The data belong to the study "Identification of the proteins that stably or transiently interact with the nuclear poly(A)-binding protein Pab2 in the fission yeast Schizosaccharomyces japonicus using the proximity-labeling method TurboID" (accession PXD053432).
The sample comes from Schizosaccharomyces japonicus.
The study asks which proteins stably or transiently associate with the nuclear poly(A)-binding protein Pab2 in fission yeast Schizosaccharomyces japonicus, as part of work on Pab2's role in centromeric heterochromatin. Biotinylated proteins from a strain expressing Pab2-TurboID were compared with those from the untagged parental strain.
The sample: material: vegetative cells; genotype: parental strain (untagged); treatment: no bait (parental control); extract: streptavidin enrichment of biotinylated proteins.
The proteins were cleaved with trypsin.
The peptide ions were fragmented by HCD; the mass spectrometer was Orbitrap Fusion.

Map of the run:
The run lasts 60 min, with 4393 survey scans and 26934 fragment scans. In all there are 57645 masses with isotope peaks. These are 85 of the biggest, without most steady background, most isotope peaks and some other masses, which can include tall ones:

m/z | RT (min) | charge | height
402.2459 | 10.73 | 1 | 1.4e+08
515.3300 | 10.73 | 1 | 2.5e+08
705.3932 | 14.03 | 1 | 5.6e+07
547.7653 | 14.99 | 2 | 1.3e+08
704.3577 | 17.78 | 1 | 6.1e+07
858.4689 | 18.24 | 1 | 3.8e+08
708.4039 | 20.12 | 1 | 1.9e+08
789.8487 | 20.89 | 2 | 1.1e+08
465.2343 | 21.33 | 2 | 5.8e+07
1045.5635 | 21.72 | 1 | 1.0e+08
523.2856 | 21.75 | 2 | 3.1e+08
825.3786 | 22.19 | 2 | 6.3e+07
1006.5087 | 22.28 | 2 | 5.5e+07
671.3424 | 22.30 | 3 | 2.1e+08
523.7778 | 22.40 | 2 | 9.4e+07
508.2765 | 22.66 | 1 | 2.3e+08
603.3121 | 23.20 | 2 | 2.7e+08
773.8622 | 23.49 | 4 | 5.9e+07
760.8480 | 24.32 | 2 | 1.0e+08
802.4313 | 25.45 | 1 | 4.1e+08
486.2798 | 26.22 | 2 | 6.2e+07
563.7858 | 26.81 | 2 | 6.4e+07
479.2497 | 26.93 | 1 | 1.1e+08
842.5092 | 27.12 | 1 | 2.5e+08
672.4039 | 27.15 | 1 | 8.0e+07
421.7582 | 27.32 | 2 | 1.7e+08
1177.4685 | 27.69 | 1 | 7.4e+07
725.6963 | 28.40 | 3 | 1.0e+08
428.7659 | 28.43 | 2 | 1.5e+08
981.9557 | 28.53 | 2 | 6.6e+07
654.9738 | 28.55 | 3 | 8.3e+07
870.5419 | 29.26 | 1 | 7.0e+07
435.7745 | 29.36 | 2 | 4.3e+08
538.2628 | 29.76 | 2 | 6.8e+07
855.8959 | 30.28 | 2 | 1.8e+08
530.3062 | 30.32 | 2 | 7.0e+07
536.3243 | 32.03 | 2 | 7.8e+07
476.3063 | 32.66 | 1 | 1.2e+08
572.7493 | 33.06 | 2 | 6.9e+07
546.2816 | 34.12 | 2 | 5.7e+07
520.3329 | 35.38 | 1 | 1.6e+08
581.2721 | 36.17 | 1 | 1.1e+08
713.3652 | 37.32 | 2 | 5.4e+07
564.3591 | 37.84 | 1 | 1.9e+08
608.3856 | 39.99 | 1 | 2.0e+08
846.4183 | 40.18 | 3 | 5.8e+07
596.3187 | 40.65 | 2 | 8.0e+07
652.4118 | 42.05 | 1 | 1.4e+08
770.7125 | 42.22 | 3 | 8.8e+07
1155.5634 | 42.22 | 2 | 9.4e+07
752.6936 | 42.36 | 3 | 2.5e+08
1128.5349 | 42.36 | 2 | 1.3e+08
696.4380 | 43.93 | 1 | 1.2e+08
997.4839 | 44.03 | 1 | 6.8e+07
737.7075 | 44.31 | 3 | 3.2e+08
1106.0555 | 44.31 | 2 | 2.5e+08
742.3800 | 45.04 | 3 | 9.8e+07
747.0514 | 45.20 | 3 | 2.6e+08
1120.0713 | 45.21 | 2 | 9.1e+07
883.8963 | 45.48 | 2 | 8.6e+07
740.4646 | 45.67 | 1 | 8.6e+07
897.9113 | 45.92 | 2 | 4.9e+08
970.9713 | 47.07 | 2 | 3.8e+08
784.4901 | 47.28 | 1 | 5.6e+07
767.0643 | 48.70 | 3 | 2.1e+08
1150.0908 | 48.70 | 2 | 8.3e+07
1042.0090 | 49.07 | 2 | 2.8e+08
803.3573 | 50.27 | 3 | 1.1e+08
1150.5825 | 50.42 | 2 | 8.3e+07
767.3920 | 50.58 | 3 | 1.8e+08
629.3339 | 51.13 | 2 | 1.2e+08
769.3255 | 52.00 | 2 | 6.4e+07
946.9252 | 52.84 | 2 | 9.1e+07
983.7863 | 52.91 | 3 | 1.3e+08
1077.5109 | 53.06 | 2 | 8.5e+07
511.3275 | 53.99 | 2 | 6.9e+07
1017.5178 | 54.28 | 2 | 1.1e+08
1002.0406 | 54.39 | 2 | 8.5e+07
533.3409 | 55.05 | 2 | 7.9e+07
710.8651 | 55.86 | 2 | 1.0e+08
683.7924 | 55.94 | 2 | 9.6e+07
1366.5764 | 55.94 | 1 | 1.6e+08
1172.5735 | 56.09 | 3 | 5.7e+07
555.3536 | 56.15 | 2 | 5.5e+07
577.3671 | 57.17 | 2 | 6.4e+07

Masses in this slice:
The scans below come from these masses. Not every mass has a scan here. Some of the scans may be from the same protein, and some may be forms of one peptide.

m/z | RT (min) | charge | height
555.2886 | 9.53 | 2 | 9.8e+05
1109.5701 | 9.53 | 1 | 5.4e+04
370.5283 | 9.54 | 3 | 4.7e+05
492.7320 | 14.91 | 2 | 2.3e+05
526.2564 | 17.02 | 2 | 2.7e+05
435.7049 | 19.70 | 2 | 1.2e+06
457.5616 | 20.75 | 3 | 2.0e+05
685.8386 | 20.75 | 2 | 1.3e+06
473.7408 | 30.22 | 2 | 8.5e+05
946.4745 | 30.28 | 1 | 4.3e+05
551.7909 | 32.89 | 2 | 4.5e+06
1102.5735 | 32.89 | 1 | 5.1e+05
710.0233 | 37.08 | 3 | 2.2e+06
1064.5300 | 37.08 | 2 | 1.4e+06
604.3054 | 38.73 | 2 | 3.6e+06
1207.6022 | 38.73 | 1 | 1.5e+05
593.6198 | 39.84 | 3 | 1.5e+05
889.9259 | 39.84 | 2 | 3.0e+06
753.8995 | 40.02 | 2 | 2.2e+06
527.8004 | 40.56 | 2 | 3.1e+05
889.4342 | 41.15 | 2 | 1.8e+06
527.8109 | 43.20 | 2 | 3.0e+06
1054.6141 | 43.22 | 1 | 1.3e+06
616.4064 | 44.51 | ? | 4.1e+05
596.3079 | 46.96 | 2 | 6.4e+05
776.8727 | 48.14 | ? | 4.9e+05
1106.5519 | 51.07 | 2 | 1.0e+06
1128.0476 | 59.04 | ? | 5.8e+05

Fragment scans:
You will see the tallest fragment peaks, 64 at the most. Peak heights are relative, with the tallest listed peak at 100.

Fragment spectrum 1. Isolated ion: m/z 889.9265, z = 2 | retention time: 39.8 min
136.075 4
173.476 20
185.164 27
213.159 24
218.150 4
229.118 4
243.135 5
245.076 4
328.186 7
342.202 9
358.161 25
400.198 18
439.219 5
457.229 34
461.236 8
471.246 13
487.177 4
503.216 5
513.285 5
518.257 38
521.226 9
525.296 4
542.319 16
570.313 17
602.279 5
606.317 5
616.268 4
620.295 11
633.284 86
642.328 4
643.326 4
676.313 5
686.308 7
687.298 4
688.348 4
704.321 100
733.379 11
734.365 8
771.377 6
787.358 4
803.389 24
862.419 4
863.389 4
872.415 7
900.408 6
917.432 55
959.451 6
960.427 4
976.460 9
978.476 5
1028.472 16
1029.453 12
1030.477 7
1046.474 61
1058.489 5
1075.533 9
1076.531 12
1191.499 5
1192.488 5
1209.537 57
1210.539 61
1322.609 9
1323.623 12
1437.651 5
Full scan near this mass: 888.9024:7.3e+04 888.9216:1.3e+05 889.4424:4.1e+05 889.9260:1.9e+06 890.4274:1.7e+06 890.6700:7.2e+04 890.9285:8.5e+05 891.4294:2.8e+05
Marked peaks: 136.075 is imm. Y | 185.164 is a2 | 213.159 is b2 | 218.150 is y2 | 229.118 is int DL | 243.135 is int LE | 245.076 is int ED | 342.202 is b3 | 358.161 is int LED | 439.219 is b4-H2O | 457.229 is b4 | 461.236 is y4 | 471.246 is int LEDL | 518.257 is y5 | 521.226 is int EDLY | 542.319 is a5 | 570.313 is b5 | 633.284 is y6 | 686.308 is y7-H2O | 687.298 is y7-NH3 | 704.321 is y7 | 733.379 is b6 | 803.389 is y8 | 862.419 is b7 | 900.408 is y9-NH3 | 917.432 is y9 | 976.460 is b8 | 1028.472 is y10-H2O | 1029.453 is y10-NH3 | 1046.474 is y10 | 1075.533 is b9 | 1209.537 is y11 | 1210.539 is y11 isotope | 1437.651 is y13
Proposed peptide: VLEDLYENVAN(deam)GNEAK
Assignment confidence: 0.99
Protein: Ketol-acid reductoisomerase, mitochondrial (ilv5, B6JVI5)

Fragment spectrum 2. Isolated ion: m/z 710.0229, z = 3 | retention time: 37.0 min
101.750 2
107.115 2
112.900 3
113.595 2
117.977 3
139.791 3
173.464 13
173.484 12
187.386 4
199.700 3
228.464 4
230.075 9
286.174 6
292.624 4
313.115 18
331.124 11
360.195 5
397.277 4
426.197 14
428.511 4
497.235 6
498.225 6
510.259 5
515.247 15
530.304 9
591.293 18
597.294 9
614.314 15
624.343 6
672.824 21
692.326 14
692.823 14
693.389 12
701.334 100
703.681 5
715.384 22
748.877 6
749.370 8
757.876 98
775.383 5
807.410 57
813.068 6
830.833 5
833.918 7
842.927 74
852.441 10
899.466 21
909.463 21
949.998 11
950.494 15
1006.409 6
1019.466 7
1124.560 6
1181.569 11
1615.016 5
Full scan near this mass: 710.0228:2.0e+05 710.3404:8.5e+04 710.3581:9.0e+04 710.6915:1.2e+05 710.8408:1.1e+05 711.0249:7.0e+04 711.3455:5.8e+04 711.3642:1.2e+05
Marked peaks: 230.075 is b2 | 286.174 is int TLA | 313.115 is b3-H2O | 331.124 is b3 | 360.195 is y3 | 426.197 is b4-H2O | 497.235 is b5-H2O | 515.247 is b5 | 530.304 is y5 | 591.293 is y12++ | 597.294 is b6-NH3 | 614.314 is b6 | 672.824 is y13++ | 692.326 is y14-H2O++ | 692.823 is y14-NH3++ | 701.334 is y14++ | 715.384 is y7 | 748.877 is y15-H2O++ | 749.370 is y15-NH3++ | 757.876 is y15++ | 807.410 is y16++ | 833.918 is y17-H2O++ | 842.927 is y17++ | 852.441 is y8 | 899.466 is y18++ | 909.463 is y9 | 949.998 is y19++ | 950.494 is y19++ isotope | 1124.560 is y11 | 1181.569 is y12
Proposed peptide: NDTLAVIGYGSQGHGQGLNAR
Assignment confidence: 0.99
Protein: Ketol-acid reductoisomerase, mitochondrial (ilv5, B6JVI5)

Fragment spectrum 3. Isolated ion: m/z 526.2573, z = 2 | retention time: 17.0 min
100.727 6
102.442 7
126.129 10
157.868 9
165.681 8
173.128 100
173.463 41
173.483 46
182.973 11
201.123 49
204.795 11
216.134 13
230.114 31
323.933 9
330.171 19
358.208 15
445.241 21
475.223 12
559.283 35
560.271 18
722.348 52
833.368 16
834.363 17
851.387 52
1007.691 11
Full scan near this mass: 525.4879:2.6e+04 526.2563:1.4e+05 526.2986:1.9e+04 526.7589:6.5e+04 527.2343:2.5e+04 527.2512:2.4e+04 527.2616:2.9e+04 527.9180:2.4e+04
Marked peaks: 173.128 is a2 | 201.123 is b2 | 216.134 is int SK | 230.114 is y2 | 358.208 is y3 | 445.241 is y4 | 475.223 is b4-H2O | 559.283 is y5 | 722.348 is y6 | 834.363 is y7-NH3 | 851.387 is y7
Proposed peptide: SLEYNSKPN
Assignment confidence: 0.99
Protein: Ketol-acid reductoisomerase, mitochondrial (ilv5, B6JVI5)

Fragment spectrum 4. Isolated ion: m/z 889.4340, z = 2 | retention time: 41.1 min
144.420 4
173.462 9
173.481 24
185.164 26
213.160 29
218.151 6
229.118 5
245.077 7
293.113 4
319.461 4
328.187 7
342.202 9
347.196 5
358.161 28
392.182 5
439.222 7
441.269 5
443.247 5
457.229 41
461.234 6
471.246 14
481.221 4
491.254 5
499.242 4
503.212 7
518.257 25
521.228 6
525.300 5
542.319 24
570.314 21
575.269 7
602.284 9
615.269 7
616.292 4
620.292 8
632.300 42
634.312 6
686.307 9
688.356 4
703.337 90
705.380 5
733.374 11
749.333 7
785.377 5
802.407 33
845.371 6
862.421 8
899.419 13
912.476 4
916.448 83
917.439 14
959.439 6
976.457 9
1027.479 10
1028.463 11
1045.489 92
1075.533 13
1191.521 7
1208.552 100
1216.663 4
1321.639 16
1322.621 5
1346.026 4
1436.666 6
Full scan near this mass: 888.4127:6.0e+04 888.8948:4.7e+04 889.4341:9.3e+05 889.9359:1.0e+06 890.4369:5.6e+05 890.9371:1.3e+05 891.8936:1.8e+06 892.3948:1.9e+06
Relative to scan 1, this peptide measures about 0.99 Da lighter. Shared peaks include scan 1's b5, b6, b7, b8, b9, y2, y4 and y5. Shifted by that mass: that scan's y6 to 632.300, y7 to 703.337, y8 to 802.407, y9 to 916.448, y10 to 1045.489.
Marked peaks: 185.164 is a2 | 213.160 is b2 | 218.151 is y2 | 229.118 is int DL | 245.077 is int ED | 293.113 is int YE | 342.202 is b3 | 347.196 is y3 | 358.161 is int LED | 392.182 is int DLY | 439.222 is b4-H2O | 457.229 is b4 | 461.234 is y4 | 471.246 is int LEDL | 518.257 is y5 | 521.228 is int EDLY | 542.319 is a5 | 570.314 is b5 | 615.269 is y6-NH3 | 632.300 is y6 | 686.307 is y7-NH3 | 703.337 is y7 | 705.380 is a6 | 733.374 is b6 | 785.377 is y8-NH3 | 802.407 is y8 | 862.421 is b7 | 899.419 is y9-NH3 | 916.448 is y9 | 959.439 is b8-NH3 | 976.457 is b8 | 1027.479 is y10-H2O | 1028.463 is y10-NH3 | 1045.489 is y10 | 1075.533 is b9 | 1191.521 is y11-NH3 | 1208.552 is y11 | 1321.639 is y12 | 1436.666 is y13
Proposed peptide: VLEDLYENVANGNEAK
Assignment confidence: 0.99
Protein: Ketol-acid reductoisomerase, mitochondrial (ilv5, B6JVI5)

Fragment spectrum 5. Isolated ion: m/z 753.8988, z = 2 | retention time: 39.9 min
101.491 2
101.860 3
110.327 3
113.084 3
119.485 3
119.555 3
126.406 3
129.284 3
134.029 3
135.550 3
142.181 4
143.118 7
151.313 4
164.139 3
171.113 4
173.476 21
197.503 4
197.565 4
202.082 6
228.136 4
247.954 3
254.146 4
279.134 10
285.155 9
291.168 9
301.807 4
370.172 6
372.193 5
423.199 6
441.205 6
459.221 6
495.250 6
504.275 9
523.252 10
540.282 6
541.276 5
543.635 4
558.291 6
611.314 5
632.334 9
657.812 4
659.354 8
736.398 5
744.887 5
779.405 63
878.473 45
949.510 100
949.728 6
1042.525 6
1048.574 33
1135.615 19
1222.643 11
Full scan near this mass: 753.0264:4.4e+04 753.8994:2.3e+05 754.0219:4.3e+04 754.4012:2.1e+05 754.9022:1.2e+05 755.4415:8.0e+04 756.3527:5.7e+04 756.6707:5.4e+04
Marked peaks: 143.118 is a2 | 171.113 is b2 | 202.082 is int NS | 228.136 is int IN | 285.155 is b3 | 291.168 is y3 | 372.193 is b4 | 441.205 is b5-H2O | 459.221 is b5 | 504.275 is y5 | 540.282 is b6-H2O | 558.291 is b6 | 611.314 is b7-H2O | 632.334 is y6 | 744.887 is parent-H2O++ | 779.405 is y7 | 878.473 is y8 | 949.510 is y9 | 1048.574 is y10 | 1135.615 is y11 | 1222.643 is y12
Proposed peptide: GINSSVAVFQNVSGK
Assignment confidence: 0.99
Protein: Ketol-acid reductoisomerase, mitochondrial (ilv5, B6JVI5)

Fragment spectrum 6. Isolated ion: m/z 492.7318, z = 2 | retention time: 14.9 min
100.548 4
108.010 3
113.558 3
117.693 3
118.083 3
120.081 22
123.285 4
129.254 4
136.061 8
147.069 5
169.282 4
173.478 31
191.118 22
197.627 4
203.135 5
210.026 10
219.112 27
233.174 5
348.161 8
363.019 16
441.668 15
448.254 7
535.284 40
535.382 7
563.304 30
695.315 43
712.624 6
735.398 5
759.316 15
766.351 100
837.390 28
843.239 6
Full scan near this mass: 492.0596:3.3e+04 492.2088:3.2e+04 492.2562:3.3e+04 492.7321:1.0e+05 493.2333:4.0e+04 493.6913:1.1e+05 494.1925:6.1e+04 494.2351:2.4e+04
Marked peaks: 120.081 is imm. F | 191.118 is a2 | 219.112 is b2 | 348.161 is y6++ | 448.254 is y4 | 535.284 is y5 | 695.315 is y6 | 766.351 is y7 | 837.390 is y8
Proposed peptide: FAAC(cam)STTAR
Assignment confidence: 0.99
Protein: Ketol-acid reductoisomerase, mitochondrial (ilv5, B6JVI5)

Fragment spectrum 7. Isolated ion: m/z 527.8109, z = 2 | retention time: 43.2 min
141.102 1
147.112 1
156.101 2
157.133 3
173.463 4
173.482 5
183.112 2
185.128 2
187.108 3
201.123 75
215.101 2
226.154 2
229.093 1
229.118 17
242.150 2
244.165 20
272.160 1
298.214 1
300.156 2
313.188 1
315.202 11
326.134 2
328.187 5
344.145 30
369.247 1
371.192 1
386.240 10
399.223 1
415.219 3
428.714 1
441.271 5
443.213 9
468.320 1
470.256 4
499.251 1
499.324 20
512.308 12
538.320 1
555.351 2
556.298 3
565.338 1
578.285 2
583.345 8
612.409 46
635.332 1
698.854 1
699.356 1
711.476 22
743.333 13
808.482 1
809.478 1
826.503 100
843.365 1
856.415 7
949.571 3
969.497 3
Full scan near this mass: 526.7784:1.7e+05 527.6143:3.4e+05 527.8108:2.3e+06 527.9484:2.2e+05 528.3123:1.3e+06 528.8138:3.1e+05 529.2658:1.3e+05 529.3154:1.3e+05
Marked peaks: 147.112 is y1 | 187.108 is int DV-CO | 201.123 is a2 | 215.101 is int DV | 226.154 is y2-H2O | 229.118 is b2 | 244.165 is y2 | 298.214 is int ILA | 315.202 is y3 | 326.134 is b3-H2O | 328.187 is int IDV | 344.145 is b3 | 369.247 is int ILAA | 386.240 is y4 | 415.219 is a4 | 441.271 is int IDVI | 443.213 is b4 | 499.324 is y5 | 556.298 is b5 | 612.409 is y6 | 711.476 is y7 | 809.478 is y8-NH3 | 826.503 is y8
Proposed peptide: DIDVILAAPK
Assignment confidence: 0.99
Protein: Ketol-acid reductoisomerase, mitochondrial (ilv5, B6JVI5)
Looks chimeric with: LAGAIGEILGSEHGEK/3 at m/z 527.61, with 185.128 is b2 | 242.150 is b3 | 313.188 is b4 | 743.333 is y7 | 856.415 is y8 | 969.497 is y9

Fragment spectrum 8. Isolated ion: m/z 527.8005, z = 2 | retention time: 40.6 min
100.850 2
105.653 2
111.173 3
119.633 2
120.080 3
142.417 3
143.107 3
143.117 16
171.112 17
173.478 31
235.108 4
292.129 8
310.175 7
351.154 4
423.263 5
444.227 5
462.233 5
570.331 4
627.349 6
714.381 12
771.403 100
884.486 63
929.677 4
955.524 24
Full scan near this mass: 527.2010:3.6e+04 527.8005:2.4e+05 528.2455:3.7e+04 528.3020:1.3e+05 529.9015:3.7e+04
Marked peaks: 120.080 is imm. F | 143.117 is a2 | 171.112 is b2 | 292.129 is int SGF | 310.175 is y2 | 423.263 is y3 | 570.331 is y4 | 627.349 is y5 | 714.381 is y6 | 771.403 is y7 | 884.486 is y8 | 955.524 is y9
Proposed peptide: VAIGSGFIYK
Assignment confidence: 0.99
Protein: Ketol-acid reductoisomerase, mitochondrial (ilv5, B6JVI5)

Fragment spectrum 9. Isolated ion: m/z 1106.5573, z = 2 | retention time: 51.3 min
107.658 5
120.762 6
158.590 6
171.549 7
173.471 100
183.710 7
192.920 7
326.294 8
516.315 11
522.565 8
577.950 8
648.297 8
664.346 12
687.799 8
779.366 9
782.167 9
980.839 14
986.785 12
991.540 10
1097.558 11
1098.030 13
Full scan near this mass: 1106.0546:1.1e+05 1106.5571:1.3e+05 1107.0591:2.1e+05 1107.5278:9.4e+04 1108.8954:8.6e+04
Marked peaks: nothing assigned
Proposed peptide: unassigned

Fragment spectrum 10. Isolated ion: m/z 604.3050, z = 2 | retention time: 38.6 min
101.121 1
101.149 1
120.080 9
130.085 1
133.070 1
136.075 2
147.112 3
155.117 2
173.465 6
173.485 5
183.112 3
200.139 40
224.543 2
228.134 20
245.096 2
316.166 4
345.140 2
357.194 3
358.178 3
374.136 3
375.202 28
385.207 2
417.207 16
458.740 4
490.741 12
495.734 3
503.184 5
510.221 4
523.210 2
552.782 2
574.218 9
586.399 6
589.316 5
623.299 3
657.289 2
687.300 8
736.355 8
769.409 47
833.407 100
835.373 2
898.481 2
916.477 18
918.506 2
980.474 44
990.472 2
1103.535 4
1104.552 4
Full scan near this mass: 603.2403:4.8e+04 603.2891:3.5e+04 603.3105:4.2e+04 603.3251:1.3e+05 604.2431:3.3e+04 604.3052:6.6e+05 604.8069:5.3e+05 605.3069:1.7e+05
Marked peaks: 120.080 is imm. F | 130.085 is y1-NH3 | 147.112 is y1 | 200.139 is a2 | 228.134 is b2 | 245.096 is int PM(ox) | 357.194 is b3-H2O | 358.178 is b3-NH3 | 374.136 is int PM(ox)E | 375.202 is b3 | 385.207 is y7-CH4SO++ | 417.207 is y7++ | 458.740 is y8-CH4SO++ | 490.741 is y8++ | 503.184 is int PM(ox)EE | 574.218 is int PM(ox)EEA | 589.316 is y5 | 687.300 is int PM(ox)EEAI | 736.355 is y6 | 769.409 is y7-CH4SO | 833.407 is y7 | 916.477 is y8-CH4SO | 980.474 is y8
Proposed peptide: NLFPM(ox)EEAIK
Assignment confidence: 0.99
Protein: Ketol-acid reductoisomerase, mitochondrial (ilv5, B6JVI5)

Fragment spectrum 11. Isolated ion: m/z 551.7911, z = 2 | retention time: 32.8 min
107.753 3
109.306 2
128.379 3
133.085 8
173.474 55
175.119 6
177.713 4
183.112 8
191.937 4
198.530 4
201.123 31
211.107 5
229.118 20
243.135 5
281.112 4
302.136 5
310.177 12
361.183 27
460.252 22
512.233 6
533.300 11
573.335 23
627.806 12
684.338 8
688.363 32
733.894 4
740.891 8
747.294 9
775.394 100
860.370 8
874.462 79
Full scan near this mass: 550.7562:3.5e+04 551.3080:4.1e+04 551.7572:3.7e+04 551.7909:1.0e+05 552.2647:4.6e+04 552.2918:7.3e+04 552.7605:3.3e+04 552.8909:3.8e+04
Marked peaks: 175.119 is y1 | 201.123 is a2 | 211.107 is b2-H2O | 229.118 is b2 | 302.136 is int VSD | 310.177 is b3-H2O | 361.183 is y3 | 460.252 is y4 | 512.233 is b5-H2O | 573.335 is y5 | 688.363 is y6 | 775.394 is y7 | 874.462 is y8
Proposed peptide: EVVSDLVGER
Assignment confidence: 0.99
Protein: Ketol-acid reductoisomerase, mitochondrial (ilv5, B6JVI5)

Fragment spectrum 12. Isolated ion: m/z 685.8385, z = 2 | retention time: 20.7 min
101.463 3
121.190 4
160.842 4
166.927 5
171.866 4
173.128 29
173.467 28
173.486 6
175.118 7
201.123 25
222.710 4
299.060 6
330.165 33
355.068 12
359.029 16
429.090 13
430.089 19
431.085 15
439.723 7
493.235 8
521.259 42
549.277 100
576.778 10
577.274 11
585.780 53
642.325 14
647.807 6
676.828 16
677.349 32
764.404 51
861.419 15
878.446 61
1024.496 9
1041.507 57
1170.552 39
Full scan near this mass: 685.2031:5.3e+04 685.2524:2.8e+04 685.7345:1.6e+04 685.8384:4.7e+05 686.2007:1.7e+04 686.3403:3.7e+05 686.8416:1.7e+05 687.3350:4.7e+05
Against scan 3, this peptide measures about 319.16 Da heavier. Shared peaks include scan 3's b2. Shifted by that mass: that scan's y2 to 549.277 (y4 here), y4 to 764.404 (y6 here), y5 to 878.446 (y7 here), y6 to 1041.507 (y8 here), y7 to 1170.552 (y9 here).
Marked peaks: 173.128 is a2 | 175.118 is y1 | 201.123 is b2 | 330.165 is b3 | 439.723 is y7++ | 521.259 is y8++ | 549.277 is y4 | 576.778 is y9-H2O++ | 577.274 is y9-H2O++ isotope | 585.780 is y9++ | 642.325 is y10++ | 676.828 is parent-H2O++ | 764.404 is y6 | 861.419 is y7-NH3 | 878.446 is y7 | 1041.507 is y8 | 1170.552 is y9
Proposed peptide: SLEYNSKPNYR
Assignment confidence: 0.99
Protein: Ketol-acid reductoisomerase, mitochondrial (ilv5, B6JVI5)

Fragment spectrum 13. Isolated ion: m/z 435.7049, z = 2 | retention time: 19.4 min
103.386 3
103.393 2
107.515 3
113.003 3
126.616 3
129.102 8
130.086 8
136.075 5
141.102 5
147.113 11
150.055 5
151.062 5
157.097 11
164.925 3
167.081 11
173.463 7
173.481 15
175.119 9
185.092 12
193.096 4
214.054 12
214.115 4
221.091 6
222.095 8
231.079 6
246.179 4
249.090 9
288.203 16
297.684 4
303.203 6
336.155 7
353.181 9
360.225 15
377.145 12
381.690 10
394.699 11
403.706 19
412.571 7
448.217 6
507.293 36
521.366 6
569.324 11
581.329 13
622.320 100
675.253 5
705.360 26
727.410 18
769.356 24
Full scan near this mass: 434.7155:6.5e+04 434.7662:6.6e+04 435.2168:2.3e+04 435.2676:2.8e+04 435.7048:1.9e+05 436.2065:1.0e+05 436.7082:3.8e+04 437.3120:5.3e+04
Marked peaks: 129.102 is y1-H2O | 130.086 is y1-NH3 | 147.113 is y1 | 157.097 is int GV | 185.092 is b2-CH4SO | 231.079 is b2-H2O | 246.179 is y2 | 249.090 is b2 | 303.203 is y3 | 360.225 is y4 | 377.145 is int DFGG | 403.706 is parent-CH4SO++ | 507.293 is y5 | 622.320 is y6 | 705.360 is y7-CH4SO | 769.356 is y7
Proposed peptide: TM(ox)DFGGVK
Assignment confidence: 0.99
Protein: Ketol-acid reductoisomerase, mitochondrial (ilv5, B6JVI5)

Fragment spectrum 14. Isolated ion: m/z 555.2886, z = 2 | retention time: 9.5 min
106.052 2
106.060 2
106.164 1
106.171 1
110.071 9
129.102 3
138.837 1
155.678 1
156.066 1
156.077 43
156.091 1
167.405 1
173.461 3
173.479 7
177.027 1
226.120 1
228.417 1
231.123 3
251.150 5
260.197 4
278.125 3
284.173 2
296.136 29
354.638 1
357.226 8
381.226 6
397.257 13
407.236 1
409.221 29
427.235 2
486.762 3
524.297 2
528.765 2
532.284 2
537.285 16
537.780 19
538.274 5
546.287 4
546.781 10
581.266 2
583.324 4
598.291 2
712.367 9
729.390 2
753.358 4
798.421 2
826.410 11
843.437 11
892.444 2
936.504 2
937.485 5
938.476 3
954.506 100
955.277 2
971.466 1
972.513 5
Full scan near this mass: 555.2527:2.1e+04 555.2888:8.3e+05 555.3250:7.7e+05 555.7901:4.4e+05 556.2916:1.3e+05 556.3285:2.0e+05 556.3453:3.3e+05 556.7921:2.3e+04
Marked peaks: 110.071 is imm. H | 156.077 is y1 | 284.173 is y2 | 357.226 is b3 | 546.287 is parent-H2O++ | 546.781 is parent-NH3++ | 583.324 is b5 | 598.291 is int PEENK | 712.367 is b6 | 753.358 is y6 | 826.410 is b7 | 936.504 is b8-H2O | 937.485 is b8-NH3 | 954.506 is b8
Proposed peptide: SLRPEENKH
Assignment confidence: 0.98
Protein: Ketol-acid reductoisomerase, mitochondrial (ilv5, B6JVI5)

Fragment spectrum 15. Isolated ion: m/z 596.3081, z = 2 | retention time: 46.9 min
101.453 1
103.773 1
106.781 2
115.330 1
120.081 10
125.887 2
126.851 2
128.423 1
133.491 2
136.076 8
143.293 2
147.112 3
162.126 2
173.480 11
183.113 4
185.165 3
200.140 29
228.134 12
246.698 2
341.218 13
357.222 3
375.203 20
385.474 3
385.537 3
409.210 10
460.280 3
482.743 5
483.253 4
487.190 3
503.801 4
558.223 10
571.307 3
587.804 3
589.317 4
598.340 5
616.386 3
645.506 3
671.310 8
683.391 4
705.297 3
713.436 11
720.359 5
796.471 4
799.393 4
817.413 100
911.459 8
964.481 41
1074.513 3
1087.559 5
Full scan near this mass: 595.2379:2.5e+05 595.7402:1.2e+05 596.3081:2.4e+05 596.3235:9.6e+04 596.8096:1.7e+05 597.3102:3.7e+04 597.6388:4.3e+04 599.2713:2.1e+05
Compared with scan 10, the neutral mass is about 15.99 Da lighter. Recurring here: that scan's b2, b3, y1 and y5. Moved by the same mass, divided by the ion's charge: that scan's y6 to 720.359, y7 to 817.413, y7++ to 409.210, y8 to 964.481, y8++ to 482.743.
Marked peaks: 120.081 is imm. F | 147.112 is y1 | 200.140 is a2 | 228.134 is b2 | 375.203 is b3 | 409.210 is y7++ | 460.280 is y4 | 482.743 is y8++ | 558.223 is int PMEEA | 571.307 is y5-H2O | 589.317 is y5 | 671.310 is int PMEEAI | 720.359 is y6 | 817.413 is y7 | 964.481 is y8
Proposed peptide: NLFPMEEAIK
Assignment confidence: 0.99
Protein: Ketol-acid reductoisomerase, mitochondrial (ilv5, B6JVI5)

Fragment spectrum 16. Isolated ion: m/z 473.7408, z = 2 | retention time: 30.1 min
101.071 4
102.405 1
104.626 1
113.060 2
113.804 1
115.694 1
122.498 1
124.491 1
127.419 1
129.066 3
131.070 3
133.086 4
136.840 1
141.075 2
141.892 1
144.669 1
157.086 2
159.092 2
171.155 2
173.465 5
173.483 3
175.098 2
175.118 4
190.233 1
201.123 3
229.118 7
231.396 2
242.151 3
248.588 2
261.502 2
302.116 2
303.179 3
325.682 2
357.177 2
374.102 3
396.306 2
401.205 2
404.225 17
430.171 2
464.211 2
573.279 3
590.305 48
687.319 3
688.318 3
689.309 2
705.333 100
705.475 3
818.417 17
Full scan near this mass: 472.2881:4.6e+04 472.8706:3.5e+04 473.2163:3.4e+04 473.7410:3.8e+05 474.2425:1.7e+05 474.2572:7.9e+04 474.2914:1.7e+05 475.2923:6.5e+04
Marked peaks: 101.071 is a2 | 129.066 is b2 | 159.092 is imm. W | 175.118 is y1 | 201.123 is int ID-CO | 229.118 is int ID | 242.151 is b3 | 302.116 is int DW | 303.179 is y2 | 357.177 is b4 | 404.225 is y3 | 573.279 is y4-NH3 | 590.305 is y4 | 687.319 is y5-H2O | 705.333 is y5 | 818.417 is y6
Proposed peptide: GAIDWTQR
Assignment confidence: 0.99
Protein: Ketol-acid reductoisomerase, mitochondrial (ilv5, B6JVI5)

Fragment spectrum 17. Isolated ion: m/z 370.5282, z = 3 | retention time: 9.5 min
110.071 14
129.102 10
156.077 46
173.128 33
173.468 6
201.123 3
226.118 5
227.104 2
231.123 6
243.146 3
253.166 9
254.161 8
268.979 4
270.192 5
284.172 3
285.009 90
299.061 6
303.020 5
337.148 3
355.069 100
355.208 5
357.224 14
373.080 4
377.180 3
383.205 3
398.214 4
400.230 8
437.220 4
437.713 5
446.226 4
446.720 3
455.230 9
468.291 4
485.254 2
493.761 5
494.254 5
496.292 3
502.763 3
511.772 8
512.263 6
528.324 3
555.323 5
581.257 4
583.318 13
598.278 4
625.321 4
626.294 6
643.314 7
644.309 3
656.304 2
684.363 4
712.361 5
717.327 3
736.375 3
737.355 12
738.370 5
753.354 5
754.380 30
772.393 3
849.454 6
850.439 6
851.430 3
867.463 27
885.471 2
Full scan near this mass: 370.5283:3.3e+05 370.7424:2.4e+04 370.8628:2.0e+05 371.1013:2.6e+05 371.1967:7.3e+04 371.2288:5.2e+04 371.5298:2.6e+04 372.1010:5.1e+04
The same neutral mass as scan 14, at another charge and at about the same time. Shared peaks include scan 14's b3, b5, b6, y1, y2 and y6.
Marked peaks: 110.071 is imm. H | 156.077 is y1 | 173.128 is a2 | 201.123 is b2 | 284.172 is y2 | 357.224 is b3 | 377.180 is y6++ | 383.205 is int RPE | 398.214 is y3 | 446.226 is y7-H2O++ | 446.720 is y7-NH3++ | 455.230 is y7++ | 502.763 is y8-H2O++ | 511.772 is y8++ | 555.323 is a5 | 583.318 is b5 | 598.278 is int PEENK | 656.304 is y5 | 684.363 is a6 | 712.361 is b6 | 753.354 is y6
Proposed peptide: SLRPEENKH
Assignment confidence: 0.99
Protein: Ketol-acid reductoisomerase, mitochondrial (ilv5, B6JVI5)

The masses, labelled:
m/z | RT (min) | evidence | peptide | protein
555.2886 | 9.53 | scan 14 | SLRPEENKH | ilv5
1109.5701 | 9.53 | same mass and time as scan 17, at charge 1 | SLRPEENKH | ilv5
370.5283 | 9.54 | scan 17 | SLRPEENKH | ilv5
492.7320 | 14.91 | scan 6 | FAAC(cam)STTAR | ilv5
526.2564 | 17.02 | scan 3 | SLEYNSKPN | ilv5
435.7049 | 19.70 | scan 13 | TM(ox)DFGGVK | ilv5
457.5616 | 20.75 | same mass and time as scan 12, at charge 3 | SLEYNSKPNYR | ilv5
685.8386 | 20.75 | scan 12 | SLEYNSKPNYR | ilv5
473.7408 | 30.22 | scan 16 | GAIDWTQR | ilv5
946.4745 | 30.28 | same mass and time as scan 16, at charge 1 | GAIDWTQR | ilv5
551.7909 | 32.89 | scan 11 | EVVSDLVGER | ilv5
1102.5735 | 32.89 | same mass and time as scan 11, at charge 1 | EVVSDLVGER | ilv5
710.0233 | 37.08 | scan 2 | NDTLAVIGYGSQGHGQGLNAR | ilv5
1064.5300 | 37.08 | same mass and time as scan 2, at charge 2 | NDTLAVIGYGSQGHGQGLNAR | ilv5
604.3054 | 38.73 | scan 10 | NLFPM(ox)EEAIK | ilv5
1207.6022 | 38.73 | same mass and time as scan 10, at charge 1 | NLFPM(ox)EEAIK | ilv5
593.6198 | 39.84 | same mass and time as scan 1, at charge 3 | VLEDLYENVAN(deam)GNEAK | ilv5
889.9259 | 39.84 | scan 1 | VLEDLYENVAN(deam)GNEAK | ilv5
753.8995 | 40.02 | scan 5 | GINSSVAVFQNVSGK | ilv5
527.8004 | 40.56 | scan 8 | VAIGSGFIYK | ilv5
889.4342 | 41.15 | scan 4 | VLEDLYENVANGNEAK | ilv5
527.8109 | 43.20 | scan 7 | DIDVILAAPK | ilv5
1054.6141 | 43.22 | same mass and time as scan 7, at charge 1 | DIDVILAAPK | ilv5
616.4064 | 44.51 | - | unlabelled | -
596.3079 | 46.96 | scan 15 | NLFPMEEAIK | ilv5
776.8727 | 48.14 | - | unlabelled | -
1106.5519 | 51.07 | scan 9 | unlabelled | -
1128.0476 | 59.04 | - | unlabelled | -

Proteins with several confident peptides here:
- Scans 1, 2, 3, 4, 5, 6, 7, 8, 10, 11, 12, 13, 14, 15, 16 and 17: 13 peptides of Ketol-acid reductoisomerase, mitochondrial (ilv5, B6JVI5). These scans cover residues 78-85, 105-125, 155-164, 216-225, 240-254, 264-273, 279-288, 341-349, 351-358, 366-381, 383-393 and 417-425 of its 425 residues.